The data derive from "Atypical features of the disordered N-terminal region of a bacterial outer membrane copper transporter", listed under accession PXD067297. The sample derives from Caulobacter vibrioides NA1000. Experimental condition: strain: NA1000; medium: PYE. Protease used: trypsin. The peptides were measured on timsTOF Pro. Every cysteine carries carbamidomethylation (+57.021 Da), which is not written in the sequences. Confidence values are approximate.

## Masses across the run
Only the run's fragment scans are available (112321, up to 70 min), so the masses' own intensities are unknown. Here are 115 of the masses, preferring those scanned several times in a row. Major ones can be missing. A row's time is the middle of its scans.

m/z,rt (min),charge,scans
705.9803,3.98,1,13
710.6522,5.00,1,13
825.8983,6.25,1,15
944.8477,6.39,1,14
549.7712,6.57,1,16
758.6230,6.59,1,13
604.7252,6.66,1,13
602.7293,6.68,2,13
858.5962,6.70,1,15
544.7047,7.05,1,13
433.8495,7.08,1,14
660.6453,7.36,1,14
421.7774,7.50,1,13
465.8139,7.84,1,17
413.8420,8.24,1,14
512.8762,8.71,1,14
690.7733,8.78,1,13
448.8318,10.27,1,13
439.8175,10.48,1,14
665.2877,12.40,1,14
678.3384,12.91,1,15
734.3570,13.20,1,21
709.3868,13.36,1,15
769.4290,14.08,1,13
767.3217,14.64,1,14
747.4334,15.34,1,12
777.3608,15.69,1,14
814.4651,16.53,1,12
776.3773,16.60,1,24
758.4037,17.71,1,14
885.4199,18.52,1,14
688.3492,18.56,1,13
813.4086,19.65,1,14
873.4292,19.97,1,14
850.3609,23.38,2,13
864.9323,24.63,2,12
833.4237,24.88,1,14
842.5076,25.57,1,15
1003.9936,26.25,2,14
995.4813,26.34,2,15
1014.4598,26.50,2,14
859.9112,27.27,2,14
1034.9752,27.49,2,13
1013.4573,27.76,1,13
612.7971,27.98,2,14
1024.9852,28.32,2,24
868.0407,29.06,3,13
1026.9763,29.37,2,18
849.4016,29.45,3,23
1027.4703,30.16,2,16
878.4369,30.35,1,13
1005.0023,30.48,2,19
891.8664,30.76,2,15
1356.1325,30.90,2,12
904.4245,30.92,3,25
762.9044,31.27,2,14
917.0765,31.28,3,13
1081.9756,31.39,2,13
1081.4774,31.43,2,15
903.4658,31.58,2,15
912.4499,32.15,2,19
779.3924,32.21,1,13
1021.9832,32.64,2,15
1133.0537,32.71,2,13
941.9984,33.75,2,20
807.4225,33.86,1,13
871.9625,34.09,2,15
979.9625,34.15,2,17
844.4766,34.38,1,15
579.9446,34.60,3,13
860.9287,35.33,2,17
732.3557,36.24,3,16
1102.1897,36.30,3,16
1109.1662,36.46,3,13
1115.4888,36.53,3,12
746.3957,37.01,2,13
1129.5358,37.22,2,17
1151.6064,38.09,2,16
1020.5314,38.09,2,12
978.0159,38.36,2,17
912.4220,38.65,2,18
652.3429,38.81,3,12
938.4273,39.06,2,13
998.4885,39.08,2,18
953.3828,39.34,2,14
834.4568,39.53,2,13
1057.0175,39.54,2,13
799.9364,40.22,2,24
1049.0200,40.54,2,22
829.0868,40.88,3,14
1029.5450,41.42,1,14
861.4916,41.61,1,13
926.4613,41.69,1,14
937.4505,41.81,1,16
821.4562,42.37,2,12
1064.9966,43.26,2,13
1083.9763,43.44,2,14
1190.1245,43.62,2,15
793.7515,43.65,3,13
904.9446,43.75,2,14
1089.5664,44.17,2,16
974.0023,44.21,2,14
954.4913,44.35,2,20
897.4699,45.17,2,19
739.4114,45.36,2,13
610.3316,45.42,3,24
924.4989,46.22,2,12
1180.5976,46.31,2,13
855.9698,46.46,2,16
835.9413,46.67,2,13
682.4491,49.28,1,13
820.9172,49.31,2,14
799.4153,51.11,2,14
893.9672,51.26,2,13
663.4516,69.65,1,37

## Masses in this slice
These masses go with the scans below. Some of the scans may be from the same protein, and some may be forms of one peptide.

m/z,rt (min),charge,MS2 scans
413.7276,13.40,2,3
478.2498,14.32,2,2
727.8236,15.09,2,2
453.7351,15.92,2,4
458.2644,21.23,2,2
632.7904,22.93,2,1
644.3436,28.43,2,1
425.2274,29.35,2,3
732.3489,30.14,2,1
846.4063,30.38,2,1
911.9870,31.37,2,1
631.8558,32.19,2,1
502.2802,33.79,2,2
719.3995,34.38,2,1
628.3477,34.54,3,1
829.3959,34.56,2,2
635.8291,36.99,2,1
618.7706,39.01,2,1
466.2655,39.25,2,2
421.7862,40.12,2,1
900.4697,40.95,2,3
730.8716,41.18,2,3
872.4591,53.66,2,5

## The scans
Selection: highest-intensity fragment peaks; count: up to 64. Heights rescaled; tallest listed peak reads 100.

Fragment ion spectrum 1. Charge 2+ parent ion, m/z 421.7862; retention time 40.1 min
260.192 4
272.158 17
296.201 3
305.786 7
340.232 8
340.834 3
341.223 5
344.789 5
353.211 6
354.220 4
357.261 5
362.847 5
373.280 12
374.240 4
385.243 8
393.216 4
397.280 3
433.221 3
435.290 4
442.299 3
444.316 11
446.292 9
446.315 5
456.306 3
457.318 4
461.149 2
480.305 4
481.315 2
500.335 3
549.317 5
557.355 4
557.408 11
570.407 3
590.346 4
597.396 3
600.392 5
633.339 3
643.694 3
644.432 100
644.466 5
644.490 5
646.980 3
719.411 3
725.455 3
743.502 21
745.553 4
Fragment assignments: 260.192 = y2 +LK; 373.280 = y3 +L; 444.316 = y4 +A; 557.408 = y5 +L; 644.432 = y6 +S; 743.502 = y7 +V; 272.158 = int SLA; 385.243 = int SLAL
ID: VVSLALLK [secure, 99%]
Source protein: HesB protein family (CCNA_02088, A0A0H3C9R3)

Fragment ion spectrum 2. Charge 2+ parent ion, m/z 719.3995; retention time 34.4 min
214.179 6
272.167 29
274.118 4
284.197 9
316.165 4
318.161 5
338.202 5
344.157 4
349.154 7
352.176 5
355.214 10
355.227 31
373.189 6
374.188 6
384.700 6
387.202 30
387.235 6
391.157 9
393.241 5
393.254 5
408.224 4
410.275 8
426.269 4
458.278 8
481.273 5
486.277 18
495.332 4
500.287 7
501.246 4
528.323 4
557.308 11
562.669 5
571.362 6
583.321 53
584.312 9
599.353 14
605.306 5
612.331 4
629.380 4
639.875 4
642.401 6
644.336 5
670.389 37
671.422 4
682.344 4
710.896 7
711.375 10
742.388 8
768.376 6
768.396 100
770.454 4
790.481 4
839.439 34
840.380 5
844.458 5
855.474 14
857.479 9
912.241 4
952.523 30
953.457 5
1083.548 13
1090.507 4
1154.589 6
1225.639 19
Fragment assignments: 272.167 = y2 +PR; 387.202 = y3 +D; 583.321 = y5 +PV; 711.375 = y6 +Q; 768.396 = y7 +G; 384.700 = y7++; 839.439 = y8 +A; 1083.548 = y10 +ML; 1154.589 = y11 +A; 1225.639 = y12 +A; 284.197 = b3 +IVA; 355.227 = b4 +A; 486.277 = b5 +M; 599.353 = b6 +L; 670.389 = b7 +A; 855.474 = b9 +GQ; 952.523 = b10 +P; 458.278 = a5; 571.362 = a6; 642.401 = a7; 710.896 = prec-NH3++; 316.165 = int AML; 373.189 = int VAAM
ID: IVAAMLAGQPVDPR [secure, 99%]
Source protein: Cytochrome c domain membrane protein (CCNA_02690, A0A0H3C9R9)

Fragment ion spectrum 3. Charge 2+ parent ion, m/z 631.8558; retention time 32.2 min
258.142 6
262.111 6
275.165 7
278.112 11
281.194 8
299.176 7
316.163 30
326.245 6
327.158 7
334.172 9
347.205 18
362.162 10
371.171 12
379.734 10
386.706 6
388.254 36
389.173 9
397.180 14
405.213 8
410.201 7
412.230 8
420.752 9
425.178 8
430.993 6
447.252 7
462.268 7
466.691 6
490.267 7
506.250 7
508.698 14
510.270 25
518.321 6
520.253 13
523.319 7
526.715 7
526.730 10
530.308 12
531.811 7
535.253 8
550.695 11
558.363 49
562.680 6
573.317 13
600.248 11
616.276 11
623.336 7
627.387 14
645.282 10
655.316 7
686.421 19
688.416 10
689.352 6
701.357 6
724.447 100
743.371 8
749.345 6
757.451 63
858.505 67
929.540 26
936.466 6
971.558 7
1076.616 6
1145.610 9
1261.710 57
Fragment assignments: 388.254 = y3 +IQK; 558.363 = y5 +GI; 686.421 = y6 +Q; 757.451 = y7 +A; 858.505 = y8 +T; 929.540 = y9 +A; 1076.616 = y10 +F; 334.172 = b3 +VSF; 405.213 = b4 +A; 258.142 = y2-NH3; 420.752 = y8-H2O++; 1145.610 = y11-H2O; 573.317 = y11-H2O++; 316.163 = b3-H2O; 623.336 = prec-NH3++
ID: VSFATAQGIIQK [secure, 99%]
Source protein: Cytochrome c domain membrane protein (CCNA_02690, A0A0H3C9R9)

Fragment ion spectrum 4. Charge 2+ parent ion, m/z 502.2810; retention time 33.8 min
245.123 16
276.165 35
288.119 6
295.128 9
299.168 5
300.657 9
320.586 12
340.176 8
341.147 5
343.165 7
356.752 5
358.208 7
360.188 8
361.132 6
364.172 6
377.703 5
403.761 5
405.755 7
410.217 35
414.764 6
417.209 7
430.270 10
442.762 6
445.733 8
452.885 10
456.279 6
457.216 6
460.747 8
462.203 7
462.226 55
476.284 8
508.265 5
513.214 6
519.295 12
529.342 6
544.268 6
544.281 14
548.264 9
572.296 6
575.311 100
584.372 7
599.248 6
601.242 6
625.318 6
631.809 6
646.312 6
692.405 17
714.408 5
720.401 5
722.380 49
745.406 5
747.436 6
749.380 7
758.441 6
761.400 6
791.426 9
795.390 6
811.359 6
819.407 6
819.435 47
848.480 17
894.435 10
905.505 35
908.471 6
Fragment assignments: 276.165 = y2 +TR; 462.226 = y4 +AD; 575.311 = y5 +L; 722.380 = y6 +F; 819.435 = y7 +P; 410.217 = y7++; 445.733 = y8++ +A; 288.119 = int ADT; 358.208 = int PFL
ID: LAPFLADTR [secure, 99%]
Source protein: Methyltransferase (CCNA_02339, A0A0H3C9K3)

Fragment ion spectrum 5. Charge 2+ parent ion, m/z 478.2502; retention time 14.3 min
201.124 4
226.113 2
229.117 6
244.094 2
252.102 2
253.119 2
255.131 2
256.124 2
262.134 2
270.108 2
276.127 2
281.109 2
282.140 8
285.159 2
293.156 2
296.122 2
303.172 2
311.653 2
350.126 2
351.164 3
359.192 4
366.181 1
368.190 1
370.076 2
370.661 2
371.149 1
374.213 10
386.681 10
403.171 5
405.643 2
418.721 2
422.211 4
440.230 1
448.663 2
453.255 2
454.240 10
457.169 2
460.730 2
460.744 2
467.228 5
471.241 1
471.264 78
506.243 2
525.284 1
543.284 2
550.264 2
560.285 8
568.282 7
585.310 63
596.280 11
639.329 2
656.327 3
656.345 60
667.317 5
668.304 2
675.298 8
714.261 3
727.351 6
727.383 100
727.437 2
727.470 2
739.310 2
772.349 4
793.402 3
Fragment assignments: 303.172 = y2 +QR; 374.213 = y3 +A; 471.264 = y4 +P; 585.310 = y5 +N; 293.156 = y5++; 656.345 = y6 +A; 727.383 = y7 +A; 229.117 = b2 +EV; 453.255 = y4-H2O; 454.240 = y4-NH3; 568.282 = y5-NH3; 282.140 = b3-H2O; 467.228 = b5-H2O; 201.124 = a2
ID: EVAANPAQR [secure, 99%]
Source protein: Uncharacterized protein (CCNA_00519, A0A0H3C615)

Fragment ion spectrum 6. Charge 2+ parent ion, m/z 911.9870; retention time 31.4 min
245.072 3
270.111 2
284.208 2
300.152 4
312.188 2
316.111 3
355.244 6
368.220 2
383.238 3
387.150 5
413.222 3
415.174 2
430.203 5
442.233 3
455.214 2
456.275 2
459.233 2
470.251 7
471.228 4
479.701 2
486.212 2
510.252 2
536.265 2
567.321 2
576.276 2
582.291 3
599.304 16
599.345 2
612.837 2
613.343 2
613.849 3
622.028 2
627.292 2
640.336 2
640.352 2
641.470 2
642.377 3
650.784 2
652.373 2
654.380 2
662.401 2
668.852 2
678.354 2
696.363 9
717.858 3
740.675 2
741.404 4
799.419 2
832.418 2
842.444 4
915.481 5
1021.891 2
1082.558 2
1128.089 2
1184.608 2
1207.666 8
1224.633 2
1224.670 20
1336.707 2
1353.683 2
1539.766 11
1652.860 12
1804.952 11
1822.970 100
Fragment assignments: 413.222 = y3 +HTR; 470.251 = y4 +G; 640.352 = y6 +GI; 741.404 = y7 +T; 842.444 = y8 +T; 1224.670 = y12; 612.837 = y12++; 1539.766 = y15 +ADE; 1652.860 = y16 +L; 599.304 = b6; 696.363 = b7 +P; 1082.558 = b11; 1207.666 = y12-NH3; 1336.707 = y13-NH3; 668.852 = y13-NH3++; 678.354 = b7-H2O; 1822.970 = prec; 316.111 = int ADE; 455.214 = int DEPL; 613.343 = y12++ M+1; 613.849 = y12++ M+2
ID: AVLADEPLTATTGIGHTR [secure, 99%]
Source protein: Glutamine--fructose-6-phosphate aminotransferase [isomerizing] (glmS, Q9ABV2)

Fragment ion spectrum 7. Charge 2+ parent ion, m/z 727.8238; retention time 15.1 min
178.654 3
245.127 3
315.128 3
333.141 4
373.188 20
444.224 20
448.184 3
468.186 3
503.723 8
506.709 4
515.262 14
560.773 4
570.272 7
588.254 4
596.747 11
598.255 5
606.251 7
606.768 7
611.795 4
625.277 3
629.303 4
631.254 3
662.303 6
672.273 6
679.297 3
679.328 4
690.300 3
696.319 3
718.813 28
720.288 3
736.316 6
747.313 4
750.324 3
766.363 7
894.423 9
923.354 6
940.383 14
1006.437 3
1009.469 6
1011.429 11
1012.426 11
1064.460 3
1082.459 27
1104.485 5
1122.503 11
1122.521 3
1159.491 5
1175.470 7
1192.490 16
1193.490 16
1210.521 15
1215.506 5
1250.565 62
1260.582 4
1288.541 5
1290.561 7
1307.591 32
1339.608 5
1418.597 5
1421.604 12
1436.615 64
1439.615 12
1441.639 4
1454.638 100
Fragment assignments: 333.141 = y3 +QGE; 940.383 = y9; 1011.429 = y10 +A; 1082.459 = y11 +A; 1210.521 = y12 +Q; 662.303 = y13++ +L; 373.188 = b3 +MLQ; 444.224 = b4 +A; 515.262 = b5 +A; 629.303 = b6 +N; 766.363 = b7 +H; 894.423 = b8 +Q; 1122.503 = b11 +GGN; 1250.565 = b12 +Q; 1307.591 = b13 +G; 315.128 = y3-H2O; 923.354 = y9-NH3; 1064.460 = y11-H2O; 1192.490 = y12-H2O; 1193.490 = y12-NH3; 596.747 = y12-H2O++; 1104.485 = b11-H2O; 1290.561 = b13-NH3; 718.813 = prec-H2O++; 1454.638 = prec; 1012.426 = y10 M+1
ID: MLQAANHQGGNQGE [secure, 99%]
Source protein: AIM24 family protein (CCNA_01172, A0A0H3C5S8)

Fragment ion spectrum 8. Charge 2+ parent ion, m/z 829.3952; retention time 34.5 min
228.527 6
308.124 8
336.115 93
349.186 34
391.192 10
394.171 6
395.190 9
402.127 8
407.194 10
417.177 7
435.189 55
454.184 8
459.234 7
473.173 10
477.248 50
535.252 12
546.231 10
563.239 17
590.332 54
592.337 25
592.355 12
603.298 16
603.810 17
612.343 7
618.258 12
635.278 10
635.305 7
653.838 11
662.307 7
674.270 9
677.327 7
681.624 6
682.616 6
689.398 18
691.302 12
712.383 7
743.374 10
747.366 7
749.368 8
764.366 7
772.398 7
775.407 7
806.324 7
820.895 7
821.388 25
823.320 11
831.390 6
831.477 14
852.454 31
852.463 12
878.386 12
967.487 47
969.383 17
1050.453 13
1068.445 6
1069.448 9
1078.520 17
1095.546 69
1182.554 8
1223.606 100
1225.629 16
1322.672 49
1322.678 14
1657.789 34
Fragment assignments: 349.186 = y3 +MAK; 477.248 = y4 +Q; 590.332 = y5 +I; 689.398 = y6 +V; 852.463 = y7 +Y; 967.487 = y8 +D; 1095.546 = y9 +Q; 1223.606 = y10 +Q; 1322.678 = y11 +V; 743.374 = y12++ +Y; 336.115 = b3 +DGY; 435.189 = b4 +V; 563.239 = b5 +Q; 691.302 = b6 +Q; 806.324 = b7 +D; 969.383 = b8 +Y; 1068.445 = b9 +V; 459.234 = y4-H2O; 1078.520 = y9-NH3; 603.298 = y10-H2O++; 417.177 = b4-H2O; 674.270 = b6-NH3; 1050.453 = b9-H2O; 308.124 = a3; 535.252 = a5; 820.895 = prec-NH3++; 1657.789 = prec
ID: DGYVQQDYVIQMAK [secure, 99%]
Source protein: Methyltransferase (CCNA_02339, A0A0H3C9K3)

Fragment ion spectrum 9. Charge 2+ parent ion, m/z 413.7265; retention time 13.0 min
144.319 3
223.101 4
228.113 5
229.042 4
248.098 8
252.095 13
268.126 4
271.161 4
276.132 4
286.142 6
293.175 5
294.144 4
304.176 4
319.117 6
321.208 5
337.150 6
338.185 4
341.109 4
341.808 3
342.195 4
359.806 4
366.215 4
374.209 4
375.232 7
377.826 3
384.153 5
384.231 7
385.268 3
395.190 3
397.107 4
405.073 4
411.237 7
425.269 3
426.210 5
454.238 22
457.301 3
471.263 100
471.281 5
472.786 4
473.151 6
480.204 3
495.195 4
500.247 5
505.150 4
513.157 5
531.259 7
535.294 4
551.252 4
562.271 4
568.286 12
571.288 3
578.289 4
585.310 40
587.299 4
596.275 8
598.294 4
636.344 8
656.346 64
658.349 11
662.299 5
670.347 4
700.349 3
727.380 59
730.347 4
Compared with scan 5, the neutral mass is about 129.05 Da lighter. Recurring here: that scan's y3, y4, y5, y6 and y7.
Fragment assignments: 374.209 = y3 +AQR; 471.263 = y4 +P; 585.310 = y5 +N; 656.346 = y6 +A; 727.380 = y7 +A; 454.238 = y4-NH3; 568.286 = y5-NH3; 338.185 = b4-H2O
ID: VAANPAQR [secure, 99%]
Source protein: Uncharacterized protein (CCNA_00519, A0A0H3C615)

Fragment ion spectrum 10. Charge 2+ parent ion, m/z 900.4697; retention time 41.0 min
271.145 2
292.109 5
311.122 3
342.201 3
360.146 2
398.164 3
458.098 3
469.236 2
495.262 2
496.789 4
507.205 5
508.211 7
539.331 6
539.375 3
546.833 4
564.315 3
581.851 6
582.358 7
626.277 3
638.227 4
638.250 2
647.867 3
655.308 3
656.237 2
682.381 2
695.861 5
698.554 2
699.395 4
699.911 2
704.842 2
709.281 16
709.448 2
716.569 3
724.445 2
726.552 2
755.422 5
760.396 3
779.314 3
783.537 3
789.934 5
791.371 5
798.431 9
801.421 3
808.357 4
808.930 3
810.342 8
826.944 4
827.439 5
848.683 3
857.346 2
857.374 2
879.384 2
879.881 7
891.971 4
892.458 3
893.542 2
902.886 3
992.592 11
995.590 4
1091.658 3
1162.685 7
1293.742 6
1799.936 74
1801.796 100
Fragment assignments: 292.109 = y3 +SGE; 507.205 = y5 +SQ; 638.250 = y6 +M; 709.281 = y7 +A; 808.357 = y8 +V; 801.421 = y16++; 539.331 = b5; 992.592 = b10; 1091.658 = b11 +V; 1162.685 = b12 +A; 581.851 = b12++; 1293.742 = b13 +M; 798.431 = b16++ +SQS; 826.944 = b17++ +G; 682.381 = b14-NH3++; 891.971 = prec-NH3++; 1799.936 = prec; 827.439 = b17++ M+1
ID: TPALRPGSLVVAMSQSGE [secure, 99%]
Source protein: Glutamine--fructose-6-phosphate aminotransferase [isomerizing] (glmS, Q9ABV2)

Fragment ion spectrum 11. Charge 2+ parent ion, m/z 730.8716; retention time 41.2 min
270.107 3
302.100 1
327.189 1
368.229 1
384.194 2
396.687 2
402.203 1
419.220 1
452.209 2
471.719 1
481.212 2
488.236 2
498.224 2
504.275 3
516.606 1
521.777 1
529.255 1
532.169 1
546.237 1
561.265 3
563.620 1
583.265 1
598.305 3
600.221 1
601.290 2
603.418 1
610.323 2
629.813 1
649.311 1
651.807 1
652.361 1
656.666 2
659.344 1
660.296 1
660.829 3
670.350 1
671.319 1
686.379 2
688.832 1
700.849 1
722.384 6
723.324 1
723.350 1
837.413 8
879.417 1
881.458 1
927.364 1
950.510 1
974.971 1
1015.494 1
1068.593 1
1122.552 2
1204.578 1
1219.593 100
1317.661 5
Fragment assignments: 504.275 = y4; 722.384 = y6 +FA; 837.413 = y7 +D; 950.510 = y8 +I; 1122.552 = y10 +GD; 1219.593 = y11 +P; 601.290 = y11-H2O++; 270.107 = int PGD; 498.224 = int PGDID
ID: AAVPGDIDFATLDR [probable, 90%]
Source protein: Glutamine--fructose-6-phosphate aminotransferase [isomerizing] (glmS, Q9ABV2)

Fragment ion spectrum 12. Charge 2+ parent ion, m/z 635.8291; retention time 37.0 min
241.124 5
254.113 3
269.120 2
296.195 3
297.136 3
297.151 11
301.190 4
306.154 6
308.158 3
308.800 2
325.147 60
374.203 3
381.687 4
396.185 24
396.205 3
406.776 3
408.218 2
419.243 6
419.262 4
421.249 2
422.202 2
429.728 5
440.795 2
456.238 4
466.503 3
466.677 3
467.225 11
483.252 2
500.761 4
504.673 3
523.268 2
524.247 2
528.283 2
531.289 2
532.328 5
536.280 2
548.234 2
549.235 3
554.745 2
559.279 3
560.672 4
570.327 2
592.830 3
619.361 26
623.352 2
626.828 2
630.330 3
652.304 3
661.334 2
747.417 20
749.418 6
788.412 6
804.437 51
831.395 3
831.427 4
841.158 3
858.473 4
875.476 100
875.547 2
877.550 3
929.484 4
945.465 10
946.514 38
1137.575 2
Fragment assignments: 419.243 = y3 +LMR; 532.328 = y4 +L; 619.361 = y5 +S; 747.417 = y6 +Q; 804.437 = y7 +G; 875.476 = y8 +A; 946.514 = y9 +A; 254.113 = b3 +(pyro)-QAA; 325.147 = b4 +A; 396.185 = b5 +A; 467.225 = b6 +A; 524.247 = b7 +G; 652.304 = b8 +Q; 429.728 = y8-NH3++; 929.484 = y9-NH3; 500.761 = y10-NH3++; 536.280 = y11-NH3++; 626.828 = prec-H2O++
ID: (pyro)-QAAAAAGQSLLMR [secure, 99%]
Source protein: Glutamate 5-kinase (proB, B8GYI6)

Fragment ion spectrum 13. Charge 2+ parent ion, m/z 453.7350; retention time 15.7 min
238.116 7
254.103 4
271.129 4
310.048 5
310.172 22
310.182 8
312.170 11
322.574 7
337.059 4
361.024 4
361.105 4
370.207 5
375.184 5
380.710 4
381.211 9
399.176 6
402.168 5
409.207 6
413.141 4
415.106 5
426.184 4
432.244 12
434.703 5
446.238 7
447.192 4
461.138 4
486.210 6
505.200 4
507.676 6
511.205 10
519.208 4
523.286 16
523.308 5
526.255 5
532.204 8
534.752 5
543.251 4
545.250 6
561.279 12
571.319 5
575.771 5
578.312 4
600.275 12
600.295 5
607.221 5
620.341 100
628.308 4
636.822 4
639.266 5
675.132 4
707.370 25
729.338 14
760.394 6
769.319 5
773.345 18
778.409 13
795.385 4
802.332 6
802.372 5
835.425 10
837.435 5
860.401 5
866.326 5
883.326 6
Fragment assignments: 310.172 = y2 +YK; 381.211 = y3 +A; 523.286 = y5 +AA; 620.341 = y6 +P; 707.370 = y7 +S; 778.409 = y8 +A; 835.425 = y9 +G; 526.255 = b7; 760.394 = y8-H2O; 380.710 = y8-H2O++; 409.207 = y9-H2O++
ID: AGASPAAAYK [secure, 99%]
Source protein: Glutamate 5-kinase (proB, B8GYI6)

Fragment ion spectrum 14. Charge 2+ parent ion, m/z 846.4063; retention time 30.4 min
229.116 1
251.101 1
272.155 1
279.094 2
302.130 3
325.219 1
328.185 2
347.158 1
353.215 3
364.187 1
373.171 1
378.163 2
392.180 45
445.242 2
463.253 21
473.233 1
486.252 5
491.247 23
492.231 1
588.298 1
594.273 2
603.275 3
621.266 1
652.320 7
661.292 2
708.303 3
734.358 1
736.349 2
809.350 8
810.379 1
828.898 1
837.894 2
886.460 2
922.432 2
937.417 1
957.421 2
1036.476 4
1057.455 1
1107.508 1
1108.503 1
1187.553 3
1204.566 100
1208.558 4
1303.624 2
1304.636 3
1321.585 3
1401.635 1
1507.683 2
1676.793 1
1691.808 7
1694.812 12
Fragment assignments: 736.349 = y6; 937.417 = y8 +NS; 1321.585 = y12; 661.292 = y12++; 1507.683 = y14 +SV; 486.252 = b5; 353.215 = b4-H2O; 837.894 = prec-NH3++; 1691.808 = prec
ID: ALSVDPATNSCLNMAK [probable, 85%]
Source protein: Uncharacterized protein (CCNA_00519, A0A0H3C615)

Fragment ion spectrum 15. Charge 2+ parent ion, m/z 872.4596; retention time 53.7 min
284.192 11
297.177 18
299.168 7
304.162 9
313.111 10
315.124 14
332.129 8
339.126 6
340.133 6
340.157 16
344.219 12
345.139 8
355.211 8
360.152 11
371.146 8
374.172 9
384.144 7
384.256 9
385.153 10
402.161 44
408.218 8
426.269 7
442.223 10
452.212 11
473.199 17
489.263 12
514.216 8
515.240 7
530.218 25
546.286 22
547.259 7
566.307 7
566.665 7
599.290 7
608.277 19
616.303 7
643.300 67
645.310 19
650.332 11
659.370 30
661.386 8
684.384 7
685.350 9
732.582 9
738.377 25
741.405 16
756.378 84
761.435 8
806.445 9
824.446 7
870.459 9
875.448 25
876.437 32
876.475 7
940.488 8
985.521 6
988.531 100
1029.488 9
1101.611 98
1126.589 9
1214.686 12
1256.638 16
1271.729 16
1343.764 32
Fragment assignments: 489.263 = y5; 546.286 = y6 +G; 659.370 = y7 +I; 875.448 = y9 +DT; 988.531 = y10 +I; 1101.611 = y11 +I; 1214.686 = y12 +L; 1271.729 = y13 +G; 402.161 = b5; 473.199 = b6 +A; 530.218 = b7 +G; 643.300 = b8 +L; 756.378 = b9 +I; 313.111 = b4-H2O; 384.144 = b5-H2O; 738.377 = b9-H2O; 345.139 = int ADSA
ID: GADSAAGLIIDTIGGDGLK [secure, 99%]
Source protein: Uncharacterized protein (CCNA_00519, A0A0H3C615)

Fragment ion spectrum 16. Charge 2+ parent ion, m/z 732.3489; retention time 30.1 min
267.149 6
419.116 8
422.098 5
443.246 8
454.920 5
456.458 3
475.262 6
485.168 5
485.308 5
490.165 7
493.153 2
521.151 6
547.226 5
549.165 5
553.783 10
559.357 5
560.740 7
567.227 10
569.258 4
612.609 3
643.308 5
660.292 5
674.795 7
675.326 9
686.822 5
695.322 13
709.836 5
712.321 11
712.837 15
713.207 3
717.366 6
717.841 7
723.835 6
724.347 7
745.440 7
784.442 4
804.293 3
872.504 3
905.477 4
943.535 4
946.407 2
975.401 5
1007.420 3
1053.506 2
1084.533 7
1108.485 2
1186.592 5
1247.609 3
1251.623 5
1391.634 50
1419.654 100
Fragment assignments: no ion series assigned
ID: unknown

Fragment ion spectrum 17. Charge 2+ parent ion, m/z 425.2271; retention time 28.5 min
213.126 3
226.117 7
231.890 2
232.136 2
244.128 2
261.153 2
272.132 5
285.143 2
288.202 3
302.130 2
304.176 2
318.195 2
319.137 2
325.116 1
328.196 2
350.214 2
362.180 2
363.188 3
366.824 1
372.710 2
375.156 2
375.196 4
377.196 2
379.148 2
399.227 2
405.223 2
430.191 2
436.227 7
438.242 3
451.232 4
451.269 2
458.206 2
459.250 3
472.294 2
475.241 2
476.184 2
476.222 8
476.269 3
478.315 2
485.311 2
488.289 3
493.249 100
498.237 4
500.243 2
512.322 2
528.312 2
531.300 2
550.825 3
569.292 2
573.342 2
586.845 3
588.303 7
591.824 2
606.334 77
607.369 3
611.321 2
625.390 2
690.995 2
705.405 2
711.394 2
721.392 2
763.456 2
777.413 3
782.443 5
Fragment assignments: 232.136 = y2 +GR; 436.227 = y4 +GF; 493.249 = y5 +G; 606.334 = y6 +L; 705.405 = y7 +V; 244.128 = b3 +GSV; 362.180 = y3-NH3; 476.222 = y5-NH3; 226.117 = b3-H2O; 319.137 = int GGFG
ID: GSVLGGFGR [probable, 90%]
Source protein: AIM24 family protein (CCNA_01172, A0A0H3C5S8)

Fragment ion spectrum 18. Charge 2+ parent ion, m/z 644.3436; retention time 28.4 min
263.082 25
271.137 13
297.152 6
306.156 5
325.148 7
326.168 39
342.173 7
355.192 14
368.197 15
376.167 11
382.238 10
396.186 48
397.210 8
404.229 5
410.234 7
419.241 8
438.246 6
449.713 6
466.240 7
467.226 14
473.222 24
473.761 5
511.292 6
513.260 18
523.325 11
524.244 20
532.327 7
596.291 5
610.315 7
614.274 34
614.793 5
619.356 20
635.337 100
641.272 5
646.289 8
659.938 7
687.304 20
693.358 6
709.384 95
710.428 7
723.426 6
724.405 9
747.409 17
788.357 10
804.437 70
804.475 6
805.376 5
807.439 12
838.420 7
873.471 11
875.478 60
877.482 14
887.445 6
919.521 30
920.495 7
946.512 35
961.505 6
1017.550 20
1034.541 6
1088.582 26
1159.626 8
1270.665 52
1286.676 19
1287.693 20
Against scan 12, the neutral mass is about 17.03 Da heavier. Recurring here: that scan's y3, y4, y5, y6, y7, y8 and y9. Shifted by that mass: that scan's b3 to 271.137, b4 to 342.173.
Fragment assignments: 306.156 = y2 +MR; 419.241 = y3 +L; 532.327 = y4 +L; 619.356 = y5 +S; 747.409 = y6 +Q; 804.437 = y7 +G; 875.478 = y8 +A; 438.246 = y8++; 946.512 = y9 +A; 473.761 = y9++; 1017.550 = y10 +A; 1088.582 = y11 +A; 1159.626 = y12 +A; 271.137 = b3 +QAA; 342.173 = b4 +A; 325.148 = b4-NH3; 396.186 = b5-NH3; 466.240 = b6-H2O; 467.226 = b6-NH3; 524.244 = b7-NH3; 635.337 = prec-H2O++
ID: QAAAAAGQSLLMR [secure, 99%]
Source protein: Glutamate 5-kinase (proB, B8GYI6)

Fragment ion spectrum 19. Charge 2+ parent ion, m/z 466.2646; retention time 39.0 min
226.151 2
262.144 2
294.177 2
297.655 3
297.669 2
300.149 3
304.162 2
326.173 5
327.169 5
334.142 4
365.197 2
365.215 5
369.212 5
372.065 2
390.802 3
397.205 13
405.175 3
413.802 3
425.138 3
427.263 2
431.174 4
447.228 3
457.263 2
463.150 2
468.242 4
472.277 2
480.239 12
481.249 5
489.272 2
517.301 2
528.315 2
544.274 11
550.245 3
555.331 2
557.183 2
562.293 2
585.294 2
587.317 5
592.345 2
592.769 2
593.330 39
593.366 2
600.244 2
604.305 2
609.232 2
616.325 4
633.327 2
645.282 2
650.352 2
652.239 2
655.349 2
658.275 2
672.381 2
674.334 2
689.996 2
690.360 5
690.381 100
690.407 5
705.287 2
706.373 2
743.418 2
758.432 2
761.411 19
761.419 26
Fragment assignments: 294.177 = y2 +FK; 365.215 = y3 +A; 480.239 = y4 +D; 593.330 = y5 +L; 690.381 = y6 +P; 761.419 = y7 +A; 672.381 = y6-H2O; 743.418 = y7-H2O; 457.263 = prec-H2O++; 397.205 = int APLD; 544.274 = int PLDAF
ID: GLAPLDAFK [secure, 99%]
Source protein: Glutamine--fructose-6-phosphate aminotransferase [isomerizing] (glmS, Q9ABV2)

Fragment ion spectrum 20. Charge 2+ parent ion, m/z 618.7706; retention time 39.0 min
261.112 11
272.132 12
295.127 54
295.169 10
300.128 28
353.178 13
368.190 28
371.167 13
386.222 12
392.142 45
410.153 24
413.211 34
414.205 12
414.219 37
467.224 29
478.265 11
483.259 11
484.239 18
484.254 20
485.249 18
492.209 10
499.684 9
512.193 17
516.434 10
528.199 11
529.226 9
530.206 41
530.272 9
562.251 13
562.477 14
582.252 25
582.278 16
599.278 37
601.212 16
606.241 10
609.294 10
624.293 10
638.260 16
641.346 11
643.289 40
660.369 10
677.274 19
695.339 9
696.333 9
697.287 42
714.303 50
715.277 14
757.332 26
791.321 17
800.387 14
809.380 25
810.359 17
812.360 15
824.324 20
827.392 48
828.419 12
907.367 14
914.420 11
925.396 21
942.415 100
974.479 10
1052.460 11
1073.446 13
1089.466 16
Fragment assignments: 295.127 = y2 +FE; 410.153 = y3 +D; 638.260 = y5 +DI; 824.324 = y7 +AD; 300.128 = b3 +NAN; 413.211 = b4 +I; 484.254 = b5 +A; 599.278 = b6 +D; 714.303 = b7 +D; 827.392 = b8 +I; 942.415 = b9 +D; 1089.466 = b10 +F; 392.142 = y3-H2O; 467.224 = b5-NH3; 582.252 = b6-NH3; 697.287 = b7-NH3; 809.380 = b8-H2O; 810.359 = b8-NH3; 925.396 = b9-NH3; 272.132 = a3; 914.420 = a9
ID: NANIADDIDFE [secure, 99%]
Source protein: AIM24 family protein (CCNA_01172, A0A0H3C5S8)

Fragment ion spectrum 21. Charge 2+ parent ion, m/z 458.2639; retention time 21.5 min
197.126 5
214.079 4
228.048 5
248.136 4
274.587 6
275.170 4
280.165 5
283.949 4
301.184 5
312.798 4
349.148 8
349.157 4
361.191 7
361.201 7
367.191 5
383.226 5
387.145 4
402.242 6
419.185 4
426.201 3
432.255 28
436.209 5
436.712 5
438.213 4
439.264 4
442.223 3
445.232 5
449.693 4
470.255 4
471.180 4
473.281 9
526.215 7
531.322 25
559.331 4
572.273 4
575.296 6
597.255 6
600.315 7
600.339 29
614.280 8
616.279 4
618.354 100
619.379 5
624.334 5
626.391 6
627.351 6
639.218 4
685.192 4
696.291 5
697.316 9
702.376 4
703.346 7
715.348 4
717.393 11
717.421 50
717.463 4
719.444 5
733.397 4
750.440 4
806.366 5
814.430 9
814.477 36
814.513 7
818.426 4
Fragment assignments: 432.255 = y4; 531.322 = y5 +V; 618.354 = y6 +S; 717.421 = y7 +V; 814.477 = y8 +P; 600.339 = y6-H2O; 280.165 = b3-H2O; 624.334 = b7-H2O; 197.126 = int PV; 383.226 = int PVSV; 470.255 = int PVSVS
ID: TPVSVSAVR [secure, 99%]
Source protein: Peptidoglycan binding domain/FecR protein (CCNA_03435, A0A0H3CEX3)

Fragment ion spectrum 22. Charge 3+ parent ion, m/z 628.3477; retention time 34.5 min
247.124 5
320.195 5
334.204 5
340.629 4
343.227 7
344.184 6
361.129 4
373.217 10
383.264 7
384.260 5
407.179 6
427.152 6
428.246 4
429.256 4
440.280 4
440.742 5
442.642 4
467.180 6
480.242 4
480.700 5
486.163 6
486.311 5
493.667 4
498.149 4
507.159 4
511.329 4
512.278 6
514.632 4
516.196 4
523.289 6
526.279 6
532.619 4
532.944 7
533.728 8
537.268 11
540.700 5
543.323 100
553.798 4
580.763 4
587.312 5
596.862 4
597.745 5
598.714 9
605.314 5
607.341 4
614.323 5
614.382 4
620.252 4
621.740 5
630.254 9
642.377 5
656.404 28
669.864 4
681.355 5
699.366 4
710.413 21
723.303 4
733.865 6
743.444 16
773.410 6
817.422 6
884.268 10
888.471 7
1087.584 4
Fragment assignments: 373.217 = y3 +TPR; 486.311 = y4 +L; 543.323 = y5 +G; 656.404 = y6 +L; 743.444 = y7 +S; 587.312 = y12++; 383.264 = b4; 511.329 = b5 +Q; 710.413 = b7 +QA; 320.195 = y6-NH3++; 614.323 = y13-NH3++
ID: VAVLQQASTGGQSLGLTPR [probable, 90%]
Source protein: Uncharacterized protein (CCNA_00519, A0A0H3C615)

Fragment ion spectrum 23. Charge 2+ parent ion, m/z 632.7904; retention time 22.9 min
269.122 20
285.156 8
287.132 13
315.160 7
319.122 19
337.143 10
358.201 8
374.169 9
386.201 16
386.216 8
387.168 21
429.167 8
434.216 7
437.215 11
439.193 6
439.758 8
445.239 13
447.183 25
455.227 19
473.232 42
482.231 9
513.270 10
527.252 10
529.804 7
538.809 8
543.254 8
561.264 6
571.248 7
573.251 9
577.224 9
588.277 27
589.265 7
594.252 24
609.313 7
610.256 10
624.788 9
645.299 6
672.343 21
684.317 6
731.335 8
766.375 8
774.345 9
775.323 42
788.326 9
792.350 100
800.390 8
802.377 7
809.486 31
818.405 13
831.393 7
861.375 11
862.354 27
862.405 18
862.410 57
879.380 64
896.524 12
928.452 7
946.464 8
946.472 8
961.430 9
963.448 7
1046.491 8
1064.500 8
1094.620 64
Fragment assignments: 319.122 = y3 +NGE; 447.183 = y4 +Q; 594.252 = y5 +F; 792.350 = y7 +PT; 879.380 = y8 +S; 287.132 = b3 +ASQ; 386.201 = b4 +V; 473.232 = b5 +S; 818.405 = b8 +PTF; 946.464 = b9 +Q; 429.167 = y4-H2O; 577.224 = y5-NH3; 774.345 = y7-H2O; 775.323 = y7-NH3; 861.375 = y8-H2O; 862.354 = y8-NH3; 961.430 = y9-NH3; 269.122 = b3-H2O; 455.227 = b5-H2O; 800.390 = b8-H2O; 928.452 = b9-H2O; 445.239 = a5; 588.277 = int PTFQN; 645.299 = int PTFQNG
ID: ASQVSPTFQNGE [secure, 99%]
Source protein: Uncharacterized protein (CCNA_00519, A0A0H3C615)

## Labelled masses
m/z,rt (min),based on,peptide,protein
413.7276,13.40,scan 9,VAANPAQR,Uncharacterized protein (A0A0H3C615)
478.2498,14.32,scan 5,EVAANPAQR,Uncharacterized protein (A0A0H3C615)
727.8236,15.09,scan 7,MLQAANHQGGNQGE,AIM24 family protein (A0A0H3C5S8)
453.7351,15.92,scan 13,AGASPAAAYK,proB
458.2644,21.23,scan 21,TPVSVSAVR,Peptidoglycan binding domain/FecR protein (A0A0H3CEX3)
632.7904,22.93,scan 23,ASQVSPTFQNGE,Uncharacterized protein (A0A0H3C615)
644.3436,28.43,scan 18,QAAAAAGQSLLMR,proB
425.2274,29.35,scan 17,GSVLGGFGR,AIM24 family protein (A0A0H3C5S8)
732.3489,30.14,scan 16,no label,-
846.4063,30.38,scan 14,ALSVDPATNSCLNMAK,Uncharacterized protein (A0A0H3C615)
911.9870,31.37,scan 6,AVLADEPLTATTGIGHTR,glmS
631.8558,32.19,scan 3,VSFATAQGIIQK,Cytochrome c domain membrane protein (A0A0H3C9R9)
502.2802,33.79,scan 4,LAPFLADTR,Methyltransferase (A0A0H3C9K3)
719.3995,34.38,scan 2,IVAAMLAGQPVDPR,Cytochrome c domain membrane protein (A0A0H3C9R9)
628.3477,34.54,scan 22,VAVLQQASTGGQSLGLTPR,Uncharacterized protein (A0A0H3C615)
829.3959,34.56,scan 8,DGYVQQDYVIQMAK,Methyltransferase (A0A0H3C9K3)
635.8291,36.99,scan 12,(pyro)-QAAAAAGQSLLMR,proB
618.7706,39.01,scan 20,NANIADDIDFE,AIM24 family protein (A0A0H3C5S8)
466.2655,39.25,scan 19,GLAPLDAFK,glmS
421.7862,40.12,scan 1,VVSLALLK,HesB protein family (A0A0H3C9R3)
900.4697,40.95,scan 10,TPALRPGSLVVAMSQSGE,glmS
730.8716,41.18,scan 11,AAVPGDIDFATLDR,glmS
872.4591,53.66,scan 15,GADSAAGLIIDTIGGDGLK,Uncharacterized protein (A0A0H3C615)

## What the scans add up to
- Scans 2 and 3: 2 peptides of Cytochrome c domain membrane protein (CCNA_02690, A0A0H3C9R9). These scans cover residues 201-214 and 310-321 of its 395 residues.
- Scans 4 and 8: 2 peptides of Methyltransferase (CCNA_02339, A0A0H3C9K3). These scans cover residues 98-106 and 217-230 of its 298 residues.
- Scans 5, 9, 14, 15, 22 and 23: 6 peptides of Uncharacterized protein (CCNA_00519, A0A0H3C615). These scans cover residues 66-77, 118-126, 145-163, 213-231 and 266-281 of its 358 residues.
- Scans 6, 10, 11 and 19: 4 peptides of Glutamine--fructose-6-phosphate aminotransferase [isomerizing] (glmS, Q9ABV2). These scans cover residues 56-73, 138-146, 278-291 and 331-348 of its 606 residues.
- Scans 7, 17 and 20: 3 peptides of AIM24 family protein (CCNA_01172, A0A0H3C5S8). These scans cover residues 16-26 and 253-275 of its 280 residues.
- Scans 12, 13 and 18: 2 peptides of Glutamate 5-kinase (proB, B8GYI6). These scans cover residues 82-94 and 267-276 of its 377 residues.